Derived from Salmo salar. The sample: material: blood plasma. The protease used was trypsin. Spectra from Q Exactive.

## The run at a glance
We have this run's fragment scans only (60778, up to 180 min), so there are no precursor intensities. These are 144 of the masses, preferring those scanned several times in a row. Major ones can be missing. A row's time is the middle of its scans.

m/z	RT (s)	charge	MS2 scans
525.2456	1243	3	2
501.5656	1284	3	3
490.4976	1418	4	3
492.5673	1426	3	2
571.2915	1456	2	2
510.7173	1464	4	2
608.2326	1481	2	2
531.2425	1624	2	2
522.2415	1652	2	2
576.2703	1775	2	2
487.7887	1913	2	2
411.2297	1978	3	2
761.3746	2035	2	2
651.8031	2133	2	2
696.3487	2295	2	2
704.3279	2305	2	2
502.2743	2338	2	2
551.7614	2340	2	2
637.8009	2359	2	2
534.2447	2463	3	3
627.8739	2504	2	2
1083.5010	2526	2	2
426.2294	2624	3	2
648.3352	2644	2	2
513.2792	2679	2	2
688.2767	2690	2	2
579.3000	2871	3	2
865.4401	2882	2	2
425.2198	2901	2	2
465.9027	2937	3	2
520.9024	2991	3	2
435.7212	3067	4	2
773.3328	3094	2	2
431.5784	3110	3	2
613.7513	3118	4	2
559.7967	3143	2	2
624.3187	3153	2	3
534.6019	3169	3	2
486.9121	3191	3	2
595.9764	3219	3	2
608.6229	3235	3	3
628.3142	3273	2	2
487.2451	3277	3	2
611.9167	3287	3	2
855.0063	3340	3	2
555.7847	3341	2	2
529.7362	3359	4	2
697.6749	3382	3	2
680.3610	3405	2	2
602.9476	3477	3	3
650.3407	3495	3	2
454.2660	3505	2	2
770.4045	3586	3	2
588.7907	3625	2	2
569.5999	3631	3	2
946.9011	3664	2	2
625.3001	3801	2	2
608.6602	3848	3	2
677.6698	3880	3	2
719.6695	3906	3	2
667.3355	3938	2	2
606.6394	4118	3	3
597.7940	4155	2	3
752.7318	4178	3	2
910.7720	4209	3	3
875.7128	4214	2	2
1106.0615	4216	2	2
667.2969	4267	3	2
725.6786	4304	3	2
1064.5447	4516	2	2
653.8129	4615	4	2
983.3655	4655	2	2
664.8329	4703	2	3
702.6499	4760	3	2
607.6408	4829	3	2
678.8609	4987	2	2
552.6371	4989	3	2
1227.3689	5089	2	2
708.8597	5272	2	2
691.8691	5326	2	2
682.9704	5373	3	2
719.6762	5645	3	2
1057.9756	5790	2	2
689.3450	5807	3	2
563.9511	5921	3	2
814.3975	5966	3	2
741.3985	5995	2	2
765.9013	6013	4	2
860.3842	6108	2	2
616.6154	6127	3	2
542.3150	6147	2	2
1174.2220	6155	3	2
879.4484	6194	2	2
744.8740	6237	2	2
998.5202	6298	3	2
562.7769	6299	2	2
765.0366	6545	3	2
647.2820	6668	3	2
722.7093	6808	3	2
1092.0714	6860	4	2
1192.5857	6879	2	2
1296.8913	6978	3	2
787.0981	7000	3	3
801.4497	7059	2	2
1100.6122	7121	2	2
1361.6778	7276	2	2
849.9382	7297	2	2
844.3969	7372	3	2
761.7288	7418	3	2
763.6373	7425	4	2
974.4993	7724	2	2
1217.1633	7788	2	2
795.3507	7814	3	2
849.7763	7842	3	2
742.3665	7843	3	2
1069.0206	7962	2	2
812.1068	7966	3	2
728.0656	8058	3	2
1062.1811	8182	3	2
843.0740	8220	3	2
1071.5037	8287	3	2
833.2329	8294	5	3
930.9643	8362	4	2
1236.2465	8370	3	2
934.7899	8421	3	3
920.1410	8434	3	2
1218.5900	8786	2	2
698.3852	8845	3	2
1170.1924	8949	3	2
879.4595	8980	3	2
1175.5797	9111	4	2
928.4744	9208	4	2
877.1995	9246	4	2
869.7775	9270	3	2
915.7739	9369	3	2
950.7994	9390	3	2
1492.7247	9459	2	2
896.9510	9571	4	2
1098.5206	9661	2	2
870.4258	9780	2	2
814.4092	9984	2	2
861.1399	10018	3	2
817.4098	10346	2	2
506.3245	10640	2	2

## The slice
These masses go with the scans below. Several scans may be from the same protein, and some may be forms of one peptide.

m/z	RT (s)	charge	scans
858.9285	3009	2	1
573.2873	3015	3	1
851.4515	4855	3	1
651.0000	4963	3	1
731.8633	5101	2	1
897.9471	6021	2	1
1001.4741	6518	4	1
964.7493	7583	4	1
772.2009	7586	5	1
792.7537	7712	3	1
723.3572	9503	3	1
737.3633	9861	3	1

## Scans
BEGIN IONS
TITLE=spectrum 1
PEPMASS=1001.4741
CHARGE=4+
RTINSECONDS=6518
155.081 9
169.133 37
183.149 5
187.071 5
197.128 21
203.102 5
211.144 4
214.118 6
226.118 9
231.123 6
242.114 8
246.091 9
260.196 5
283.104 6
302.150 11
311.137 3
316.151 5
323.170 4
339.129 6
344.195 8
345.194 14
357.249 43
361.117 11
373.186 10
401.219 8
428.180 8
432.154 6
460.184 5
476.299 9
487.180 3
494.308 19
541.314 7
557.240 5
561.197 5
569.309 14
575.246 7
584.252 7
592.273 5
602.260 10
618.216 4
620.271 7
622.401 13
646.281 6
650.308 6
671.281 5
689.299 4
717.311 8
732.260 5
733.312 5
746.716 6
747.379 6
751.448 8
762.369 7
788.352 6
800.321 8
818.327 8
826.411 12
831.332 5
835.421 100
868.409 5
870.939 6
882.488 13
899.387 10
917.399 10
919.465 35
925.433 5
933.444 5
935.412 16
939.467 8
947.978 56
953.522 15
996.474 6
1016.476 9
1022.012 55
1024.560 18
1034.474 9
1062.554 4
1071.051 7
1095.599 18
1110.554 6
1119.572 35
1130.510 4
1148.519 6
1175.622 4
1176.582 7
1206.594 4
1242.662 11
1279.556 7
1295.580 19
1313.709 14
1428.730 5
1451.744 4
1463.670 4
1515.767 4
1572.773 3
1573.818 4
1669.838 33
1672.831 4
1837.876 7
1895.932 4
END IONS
Marked peaks: 260.196 = y2 +LK, 357.249 = y3 +P, 494.308 = y4 +H, 622.401 = y5 +K, 751.448 = y6 +E, 882.488 = y7 +M, 953.522 = y8 +A, 1024.560 = y9 +A, 1095.599 = y10 +A, 1242.662 = y11 +F, 1313.709 = y12 +A, 1428.730 = y13 +D, 1515.767 = y14 +S, 1572.773 = y15 +G, 1669.838 = y16 +P, 835.421 = y16++, 870.939 = y17++ +A, 919.465 = y18++ +P, 947.978 = y19++ +G, 1071.051 = y21++ +VF, 1119.572 = y22++ +P, 746.716 = y22+++, 1176.582 = y23++ +N, 203.102 = b2 +TT, 620.271 = b6, 935.412 = b9 +SEV, 1034.474 = b10 +V, 1148.519 = b11 +N, 1279.556 = b12 +M, 476.299 = y4-H2O, 826.411 = y16-H2O++, 939.467 = y19-NH3++, 1110.554 = y22-H2O++, 242.114 = b3-H2O, 602.260 = b6-H2O, 689.299 = b7-H2O, 818.327 = b8-H2O, 917.399 = b9-H2O, 1016.476 = b10-H2O, 1130.510 = b11-H2O, 592.273 = a6, 155.081 = int. GP, 169.133 = int. PV-CO, 183.149 = int. PL-CO, 187.071 = int. DA, 197.128 = int. PV, 211.144 = int. PL, 214.118 = int. VN, 226.118 = int. GPA, 246.091 = int. NM, 302.150 = int. FGP, 316.151 = int. SEV, 323.170 = int. GPAP, 344.195 = int. PVF, 361.117 = int. NMD, 373.186 = int. FGPA, 401.219 = int. PVFG, 428.180 = int. PGSDA, 432.154 = int. NMDA, 460.184 = int. VNMD, 569.309 = int. PVFGPA, 575.246 = int. PGSDAF
Sequence: TTGC[Carbamidomethyl]SLSEVVNMDAEGNPVFGPAPGSDAFAAAMEKHPLK
Confidence: 0.99

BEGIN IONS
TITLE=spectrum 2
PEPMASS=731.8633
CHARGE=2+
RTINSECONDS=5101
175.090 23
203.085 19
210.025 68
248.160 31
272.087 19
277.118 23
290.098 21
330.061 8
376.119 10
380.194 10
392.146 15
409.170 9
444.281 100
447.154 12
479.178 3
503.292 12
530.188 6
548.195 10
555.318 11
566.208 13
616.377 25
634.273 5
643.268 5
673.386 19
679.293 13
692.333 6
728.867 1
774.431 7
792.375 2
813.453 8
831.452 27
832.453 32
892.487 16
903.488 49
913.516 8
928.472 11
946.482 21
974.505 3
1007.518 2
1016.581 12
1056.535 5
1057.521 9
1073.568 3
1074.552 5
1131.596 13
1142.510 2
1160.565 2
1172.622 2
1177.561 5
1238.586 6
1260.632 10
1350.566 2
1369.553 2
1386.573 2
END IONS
Marked peaks: 503.292 = y4, 616.377 = y5 +I, 832.453 = y7 +TD, 903.488 = y8 +A, 1016.581 = y9 +I, 1131.596 = y10 +D, 1260.632 = y11 +E, 203.085 = b2 +AM, 447.154 = b4 +ED, 175.090 = a2, 376.119 = int. MED
Sequence: AMEDIATDITLNR
Confidence: 0.99

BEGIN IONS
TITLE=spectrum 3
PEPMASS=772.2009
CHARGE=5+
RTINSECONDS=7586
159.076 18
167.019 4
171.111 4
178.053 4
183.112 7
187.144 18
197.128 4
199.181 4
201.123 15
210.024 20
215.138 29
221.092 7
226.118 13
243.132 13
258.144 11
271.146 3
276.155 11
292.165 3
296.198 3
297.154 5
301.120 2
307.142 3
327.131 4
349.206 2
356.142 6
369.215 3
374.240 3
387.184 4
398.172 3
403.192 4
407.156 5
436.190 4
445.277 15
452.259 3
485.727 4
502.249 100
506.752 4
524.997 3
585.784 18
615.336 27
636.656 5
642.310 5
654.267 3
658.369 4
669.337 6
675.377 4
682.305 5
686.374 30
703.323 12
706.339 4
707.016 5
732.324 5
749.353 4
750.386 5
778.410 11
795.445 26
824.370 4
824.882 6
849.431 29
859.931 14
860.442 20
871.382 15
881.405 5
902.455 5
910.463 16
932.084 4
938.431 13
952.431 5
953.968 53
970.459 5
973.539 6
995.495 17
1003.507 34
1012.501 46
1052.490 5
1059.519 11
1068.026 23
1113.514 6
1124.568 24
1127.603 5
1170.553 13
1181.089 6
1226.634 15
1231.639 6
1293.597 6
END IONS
Marked peaks: 374.240 = y3 +NLK, 445.277 = y4 +A, 795.445 = y7 +HNV, 910.463 = y8 +D, 778.410 = y13++, 859.931 = y14++ +Y, 953.968 = y16++ +ST, 1003.507 = y17++ +V, 669.337 = y17+++, 1068.026 = y18++ +E, 1124.568 = y19++ +L, 1231.639 = y21++ +TL, 407.156 = b4, 1059.519 = y18-NH3++, 159.076 = a2, 258.144 = int. GVT
Sequence: GEYGVTNVGKQFLTLLEVSTYNERVFDHNVANLK as its M+2 isotope
Confidence: 0.80
Other possibilities: GEYGVTN[Deamidated]VGKQFLTLLEVSTYNERVFDHNVANLK as its M+1 isotope - 0.05
Deamidation and a 13C precursor both add about 1 Da.

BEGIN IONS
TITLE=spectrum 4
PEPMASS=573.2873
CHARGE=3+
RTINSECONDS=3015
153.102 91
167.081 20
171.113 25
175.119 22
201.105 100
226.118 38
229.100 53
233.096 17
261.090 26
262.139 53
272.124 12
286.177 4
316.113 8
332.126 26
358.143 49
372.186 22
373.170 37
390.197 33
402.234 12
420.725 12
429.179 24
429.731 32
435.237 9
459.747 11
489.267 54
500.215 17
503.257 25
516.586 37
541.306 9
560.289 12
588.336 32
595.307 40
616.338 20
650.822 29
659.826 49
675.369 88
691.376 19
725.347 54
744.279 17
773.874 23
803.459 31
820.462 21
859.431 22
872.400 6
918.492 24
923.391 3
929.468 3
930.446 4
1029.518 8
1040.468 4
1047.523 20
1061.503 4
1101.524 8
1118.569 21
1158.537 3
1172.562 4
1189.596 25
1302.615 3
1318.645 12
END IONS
Marked peaks: 262.139 = y2 +DK, 390.197 = y3 +Q, 489.267 = y4 +V, 588.336 = y5 +V, 675.369 = y6 +S, 803.459 = y7 +K, 402.234 = y7++, 918.492 = y8 +D, 459.747 = y8++, 1047.523 = y9 +E, 1118.569 = y10 +A, 1189.596 = y11 +A, 595.307 = y11++, 1318.645 = y12 +E, 659.826 = y12++, 725.347 = y13++ +M, 773.874 = y14++ +P, 171.113 = b2 +GL, 372.186 = y3-H2O, 373.170 = y3-NH3, 1029.518 = y9-H2O, 650.822 = y12-H2O++, 153.102 = b2-H2O, 201.105 = int. PM-CO, 229.100 = int. PM, 233.096 = int. ME-CO, 261.090 = int. ME, 272.124 = int. EAA, 286.177 = int. SVV, 316.113 = int. AED, 332.126 = int. MEA, 358.143 = int. PME, 429.179 = int. PMEA, 500.215 = int. PMEAA
Sequence: GLPMEAAEDKSVVQDK as its M+1 isotope
Confidence: 0.99

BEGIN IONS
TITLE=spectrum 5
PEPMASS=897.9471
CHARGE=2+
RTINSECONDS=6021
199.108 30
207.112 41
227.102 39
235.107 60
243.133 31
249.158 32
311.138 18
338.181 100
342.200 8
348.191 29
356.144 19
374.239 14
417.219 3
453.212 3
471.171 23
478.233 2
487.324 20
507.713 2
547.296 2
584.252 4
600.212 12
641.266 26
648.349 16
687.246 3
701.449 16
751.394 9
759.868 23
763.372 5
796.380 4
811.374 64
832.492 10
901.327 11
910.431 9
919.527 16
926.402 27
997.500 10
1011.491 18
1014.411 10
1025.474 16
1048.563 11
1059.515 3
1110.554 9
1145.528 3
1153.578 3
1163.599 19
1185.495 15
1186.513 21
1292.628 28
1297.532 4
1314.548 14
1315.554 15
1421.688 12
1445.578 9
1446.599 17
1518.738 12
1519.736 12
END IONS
Marked peaks: 374.239 = y3 +NIK, 487.324 = y4 +L, 701.449 = y6 +TI, 832.492 = y7 +M, 919.527 = y8 +S, 1048.563 = y9 +E, 1163.599 = y10 +D, 1292.628 = y11 +E, 1421.688 = y12 +E, 1518.738 = y13 +P, 759.868 = y13++, 249.158 = a2, 356.144 = int. PEE, 471.171 = int. PEED, 600.212 = int. PEEDE, 687.246 = int. PEEDES, 1519.736 = y13 iso1
Sequence: LYPEEDESMTILNIK
Confidence: 0.99

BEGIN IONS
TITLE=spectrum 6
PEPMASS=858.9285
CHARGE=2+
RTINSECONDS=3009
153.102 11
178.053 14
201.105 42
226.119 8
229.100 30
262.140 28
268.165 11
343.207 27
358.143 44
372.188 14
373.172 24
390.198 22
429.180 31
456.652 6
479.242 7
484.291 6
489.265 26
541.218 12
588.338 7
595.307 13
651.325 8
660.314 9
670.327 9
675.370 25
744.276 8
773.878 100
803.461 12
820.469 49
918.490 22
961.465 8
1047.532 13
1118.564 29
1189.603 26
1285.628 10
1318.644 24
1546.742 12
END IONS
Marked peaks: 262.140 = y2 +DK, 390.198 = y3 +Q, 489.265 = y4 +V, 588.338 = y5 +V, 675.370 = y6 +S, 803.461 = y7 +K, 918.490 = y8 +D, 1047.532 = y9 +E, 1118.564 = y10 +A, 1189.603 = y11 +A, 595.307 = y11++, 1318.644 = y12 +E, 1546.742 = y14 +PM, 773.878 = y14++, 268.165 = b3 +GLP, 670.327 = b7, 372.188 = y3-H2O, 373.172 = y3-NH3, 651.325 = y12-NH3++, 153.102 = b2-H2O, 201.105 = int. PM-CO, 229.100 = int. PM, 358.143 = int. PME, 429.180 = int. PMEA
Sequence: GLPMEAAEDKSVVQDK
Confidence: 0.99

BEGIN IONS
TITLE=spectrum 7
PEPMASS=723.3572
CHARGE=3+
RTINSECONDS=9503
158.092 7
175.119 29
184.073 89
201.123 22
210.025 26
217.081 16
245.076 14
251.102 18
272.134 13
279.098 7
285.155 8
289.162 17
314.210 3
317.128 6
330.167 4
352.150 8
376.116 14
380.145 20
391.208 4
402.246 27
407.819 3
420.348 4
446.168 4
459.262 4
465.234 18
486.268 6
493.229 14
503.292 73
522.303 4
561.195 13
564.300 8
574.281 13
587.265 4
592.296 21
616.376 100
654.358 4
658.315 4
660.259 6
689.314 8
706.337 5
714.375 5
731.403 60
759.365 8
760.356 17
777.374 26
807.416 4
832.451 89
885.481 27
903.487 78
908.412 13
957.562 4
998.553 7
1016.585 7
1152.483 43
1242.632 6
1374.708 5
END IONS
Against scan 2, this peptide measures about 705.34 Da heavier. Shared peaks include that scan's y4, y5, y7, y8 and y9. Shifted by that mass: that scan's b2 to 908.412 (b8 here), b4 to 1152.483 (b10 here).
Marked peaks: 175.119 = y1 +R, 289.162 = y2 +N, 402.246 = y3 +L, 503.292 = y4 +T, 616.376 = y5 +I, 731.403 = y6 +D, 832.451 = y7 +T, 903.487 = y8 +A, 1016.585 = y9 +I, 217.081 = b2 +TN[Deamidated], 380.145 = b3 +Y, 493.229 = b4 +I, 592.296 = b5 +V, 706.337 = b6 +N, 777.374 = b7 +A, 908.412 = b8 +M, 1152.483 = b10 +ED, 158.092 = y1-NH3, 272.134 = y2-NH3, 486.268 = y4-NH3, 714.375 = y6-NH3, 885.481 = y8-H2O, 998.553 = y9-H2O, 1242.632 = y11-H2O, 574.281 = b5-H2O, 689.314 = b6-NH3, 759.365 = b7-H2O, 760.356 = b7-NH3, 352.150 = a3, 465.234 = a4, 564.300 = a5, 245.076 = int. ED, 251.102 = int. N[Deamidated]Y-CO, 279.098 = int. N[Deamidated]Y, 285.155 = int. VNA, 317.128 = int. NAM, 330.167 = int. TDI, 376.116 = int. MED, 446.168 = int. NAME
Sequence: TN[Deamidated]YIVNAMEDIATDITLNR
Confidence: 0.98

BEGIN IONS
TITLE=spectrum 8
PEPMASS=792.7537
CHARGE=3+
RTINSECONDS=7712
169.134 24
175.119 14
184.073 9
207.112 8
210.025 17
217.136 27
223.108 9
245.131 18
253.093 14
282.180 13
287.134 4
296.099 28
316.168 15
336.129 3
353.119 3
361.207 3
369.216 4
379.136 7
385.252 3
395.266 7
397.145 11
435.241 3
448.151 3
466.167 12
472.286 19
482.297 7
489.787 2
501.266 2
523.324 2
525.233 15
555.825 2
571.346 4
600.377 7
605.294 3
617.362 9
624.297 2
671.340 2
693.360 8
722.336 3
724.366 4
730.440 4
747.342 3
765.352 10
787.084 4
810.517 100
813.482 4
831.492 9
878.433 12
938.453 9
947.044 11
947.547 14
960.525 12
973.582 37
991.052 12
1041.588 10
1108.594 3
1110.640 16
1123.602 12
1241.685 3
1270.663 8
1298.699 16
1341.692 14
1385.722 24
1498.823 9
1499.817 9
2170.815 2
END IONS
Marked peaks: 175.119 = y1 +R, 600.377 = y5, 810.517 = y7 +PL, 973.582 = y8 +Y, 1110.640 = y9 +H, 555.825 = y9++, 1241.685 = y10 +M, 1298.699 = y11 +G, 1385.722 = y12 +S, 1498.823 = y13 +I, 947.044 = y17++, 296.099 = b2 +[Carbamyl]-DH, 397.145 = b3 +T, 765.352 = b7, 878.433 = b8 +L, 379.136 = b3-H2O, 466.167 = b4-H2O, 747.342 = b7-H2O, 787.084 = prec-NH3+++, 282.180 = int. PLA, 395.266 = int. PLAL, 523.324 = int. PLAQL, 947.547 = y17++ iso1, 1499.817 = y13 iso1
Sequence: [Carbamyl]-DHTSPLALISGMHYPLAQLIR
Confidence: 0.85

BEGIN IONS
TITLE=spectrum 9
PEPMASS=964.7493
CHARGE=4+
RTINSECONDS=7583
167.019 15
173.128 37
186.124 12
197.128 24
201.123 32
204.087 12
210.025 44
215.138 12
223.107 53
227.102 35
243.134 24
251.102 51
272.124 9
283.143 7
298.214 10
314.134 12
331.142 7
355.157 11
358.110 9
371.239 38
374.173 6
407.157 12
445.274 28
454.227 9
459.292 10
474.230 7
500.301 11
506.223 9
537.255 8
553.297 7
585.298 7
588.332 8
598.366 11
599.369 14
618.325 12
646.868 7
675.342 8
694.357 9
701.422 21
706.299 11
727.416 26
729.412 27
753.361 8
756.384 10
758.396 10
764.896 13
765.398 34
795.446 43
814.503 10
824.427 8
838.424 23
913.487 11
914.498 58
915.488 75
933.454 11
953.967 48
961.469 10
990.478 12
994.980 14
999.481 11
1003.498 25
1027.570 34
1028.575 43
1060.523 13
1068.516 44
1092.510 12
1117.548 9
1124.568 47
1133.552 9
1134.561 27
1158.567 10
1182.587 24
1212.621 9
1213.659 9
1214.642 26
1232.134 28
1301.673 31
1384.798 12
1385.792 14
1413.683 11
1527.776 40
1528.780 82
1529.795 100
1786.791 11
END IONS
Marked peaks: 445.274 = y4, 795.446 = y7 +HNV, 953.967 = y16++, 1003.498 = y17++ +V, 1124.568 = y19++ +LE, 407.157 = b4, 506.223 = b5 +V, 1133.552 = b11, 994.980 = y17-NH3++, 1134.561 = b11 iso1
Sequence: GEYGVTNVGKQFLTLLEVSTYNERVFDHNVANLK as its M+1 isotope
Confidence: 0.60

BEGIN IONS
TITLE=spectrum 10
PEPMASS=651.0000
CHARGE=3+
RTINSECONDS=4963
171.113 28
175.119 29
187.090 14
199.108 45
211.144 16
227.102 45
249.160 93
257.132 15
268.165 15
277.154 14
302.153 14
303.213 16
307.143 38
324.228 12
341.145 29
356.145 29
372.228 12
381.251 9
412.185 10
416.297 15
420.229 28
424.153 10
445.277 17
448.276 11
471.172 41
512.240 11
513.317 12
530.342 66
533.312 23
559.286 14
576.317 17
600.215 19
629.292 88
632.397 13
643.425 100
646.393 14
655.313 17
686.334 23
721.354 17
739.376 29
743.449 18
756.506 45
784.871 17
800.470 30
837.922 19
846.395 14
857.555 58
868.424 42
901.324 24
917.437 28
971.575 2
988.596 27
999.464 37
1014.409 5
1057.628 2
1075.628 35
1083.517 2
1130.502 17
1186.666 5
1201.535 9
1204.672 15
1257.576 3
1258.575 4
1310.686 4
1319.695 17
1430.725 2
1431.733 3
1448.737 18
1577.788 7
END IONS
Compared with scan 5, the neutral mass is about 156.10 Da heavier. Shifted by that mass: scan 5's y3 to 530.342 (y4 here), y4 to 643.425 (y5 here), y6 to 857.555 (y7 here), y7 to 988.596 (y8 here), y8 to 1075.628 (y9 here).
Marked peaks: 175.119 = y1 +R, 303.213 = y2 +K, 416.297 = y3 +I, 530.342 = y4 +N, 643.425 = y5 +L, 756.506 = y6 +I, 857.555 = y7 +T, 988.596 = y8 +M, 1075.628 = y9 +S, 1204.672 = y10 +E, 1319.695 = y11 +D, 1448.737 = y12 +E, 1577.788 = y13 +E, 837.922 = y14++ +P, 277.154 = b2 +LY, 513.317 = y4-NH3, 971.575 = y8-NH3, 1186.666 = y10-H2O, 1430.725 = y12-H2O, 249.160 = a2, 356.145 = int. PEE, 471.172 = int. PEED, 600.215 = int. PEEDE, 1431.733 = y12-H2O iso1
Sequence: LYPEEDESMTILNIKR
Confidence: 0.99

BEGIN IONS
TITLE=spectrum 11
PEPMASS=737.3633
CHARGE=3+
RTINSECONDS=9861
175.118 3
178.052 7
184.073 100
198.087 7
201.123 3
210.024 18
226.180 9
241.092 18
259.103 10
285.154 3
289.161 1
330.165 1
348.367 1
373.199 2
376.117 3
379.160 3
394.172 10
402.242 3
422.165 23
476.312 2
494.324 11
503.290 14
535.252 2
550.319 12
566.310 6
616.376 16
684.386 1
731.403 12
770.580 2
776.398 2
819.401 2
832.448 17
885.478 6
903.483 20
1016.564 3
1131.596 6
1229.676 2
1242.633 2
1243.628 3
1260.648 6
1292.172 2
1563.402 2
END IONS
Compared with scan 7, the neutral mass is about 42.02 Da heavier. Shared peaks include that scan's y2, y3, y4, y5, y6, y7, y8 and y9. Moved by the same mass: scan 7's b2 to 259.103, b3 to 422.165, b4 to 535.252, b7 to 819.401.
Marked peaks: 175.118 = y1 +R, 289.161 = y2 +N, 402.242 = y3 +L, 503.290 = y4 +T, 616.376 = y5 +I, 731.403 = y6 +D, 832.448 = y7 +T, 903.483 = y8 +A, 1016.564 = y9 +I, 1131.596 = y10 +D, 566.310 = y10++, 1260.648 = y11 +E, 259.103 = b2 +[Carbamyl]-TN, 422.165 = b3 +Y, 535.252 = b4 +I, 819.401 = b7 +VNA, 885.478 = y8-H2O, 1242.633 = y11-H2O, 1243.628 = y11-NH3, 241.092 = b2-H2O, 394.172 = a3, 285.154 = int. VNA, 330.165 = int. TDI, 376.117 = int. MED
Sequence: [Carbamyl]-TNYIVNAMEDIATDITLNR
Confidence: 0.90

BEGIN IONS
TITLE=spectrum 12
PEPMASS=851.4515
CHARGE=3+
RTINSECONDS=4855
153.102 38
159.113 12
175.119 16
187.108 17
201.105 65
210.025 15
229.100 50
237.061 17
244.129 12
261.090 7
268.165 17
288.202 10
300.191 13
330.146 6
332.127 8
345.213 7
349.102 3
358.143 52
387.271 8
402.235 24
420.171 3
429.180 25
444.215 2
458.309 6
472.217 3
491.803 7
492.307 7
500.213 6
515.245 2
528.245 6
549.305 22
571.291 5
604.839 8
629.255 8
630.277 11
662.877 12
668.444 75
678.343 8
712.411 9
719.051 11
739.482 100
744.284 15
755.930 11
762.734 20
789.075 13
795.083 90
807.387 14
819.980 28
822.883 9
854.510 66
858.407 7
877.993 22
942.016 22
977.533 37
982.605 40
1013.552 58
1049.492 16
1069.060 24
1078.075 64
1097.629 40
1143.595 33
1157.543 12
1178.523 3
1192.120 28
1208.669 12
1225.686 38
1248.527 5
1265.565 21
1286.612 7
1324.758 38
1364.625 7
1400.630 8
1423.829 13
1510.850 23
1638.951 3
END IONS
Against scan 6, this peptide measures about 835.49 Da heavier. Shared peaks include scan 6's b3. Moved by the same mass: scan 6's y2 to 1097.629 (y10 here), y3 to 1225.686 (y11 here), y4 to 1324.758 (y12 here), y5 to 1423.829 (y13 here), y6 to 1510.850 (y14 here).
Marked peaks: 175.119 = y1 +R, 288.202 = y2 +L, 387.271 = y3 +V, 458.309 = y4 +A, 668.444 = y6 +PL, 739.482 = y7 +A, 854.510 = y8 +D, 982.605 = y9 +K, 491.803 = y9++, 1097.629 = y10 +D, 1225.686 = y11 +Q, 1324.758 = y12 +V, 662.877 = y12++, 1423.829 = y13 +V, 712.411 = y13++, 1510.850 = y14 +S, 755.930 = y14++, 1638.951 = y15 +K, 819.980 = y15++, 942.016 = y17++ +ED, 977.533 = y18++ +A, 268.165 = b3 +GLP, 528.245 = b5 +ME, 1208.669 = y11-NH3, 604.839 = y11-NH3++, 1069.060 = y20-NH3++, 153.102 = b2-H2O, 201.105 = int. PM-CO, 229.100 = int. PM, 244.129 = int. DK, 261.090 = int. ME, 332.127 = int. MEA, 358.143 = int. PME, 429.180 = int. PMEA, 500.213 = int. PMEAA, 629.255 = int. PMEAAE, 492.307 = y9++ iso1
Sequence: GLPMEAAEDKSVVQDKDAPLAVLR
Confidence: 0.99
Probably co-isolated: SVIMC[Carbamidomethyl]GVAQEDVSENQEEFGPTK (3+, m/z 852.05): 187.108 = b2, 300.191 = b3, 345.213 = y3, 402.235 = y4, 549.305 = y5, 678.343 = y6, 807.387 = y7, 1049.492 = y9, 1178.523 = y10, 1265.565 = y11, 1364.625 = y12

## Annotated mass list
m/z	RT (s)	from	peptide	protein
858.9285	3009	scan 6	GLPMEAAEDKSVVQDK	apobb.1
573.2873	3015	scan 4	GLPMEAAEDKSVVQDK as its M+1 isotope	apobb.1
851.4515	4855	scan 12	GLPMEAAEDKSVVQDKDAPLAVLR	apobb.1
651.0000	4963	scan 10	LYPEEDESMTILNIKR	apobb.1
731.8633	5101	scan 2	AMEDIATDITLNR	apobb.1
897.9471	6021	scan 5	LYPEEDESMTILNIK	apobb.1
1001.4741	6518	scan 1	TTGC[Carbamidomethyl]SLSEVVNMDAEGNPVFGPAPGSDAFAAAMEKHPLK	apobb.1
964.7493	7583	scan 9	GEYGVTNVGKQFLTLLEVSTYNERVFDHNVANLK as its M+1 isotope (uncertain)	apobb.1, if the peptide is right
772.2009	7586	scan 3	GEYGVTNVGKQFLTLLEVSTYNERVFDHNVANLK as its M+2 isotope (uncertain)	apobb.1
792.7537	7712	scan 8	[Carbamyl]-DHTSPLALISGMHYPLAQLIR	apobb.1
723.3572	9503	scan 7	TN[Deamidated]YIVNAMEDIATDITLNR	apobb.1
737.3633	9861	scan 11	[Carbamyl]-TNYIVNAMEDIATDITLNR	apobb.1

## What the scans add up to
- Scans 1, 2, 3, 4, 5, 6, 7, 8, 10, 11 and 12: 9 peptides of Apolipoprotein B-100 isoform X1 (apobb.1, A0A1S3M8X5). These scans cover residues 85-123, 134-149, 177-195, 208-228 and 262-319 of its 3630 residues. Scan 9 may belong here too.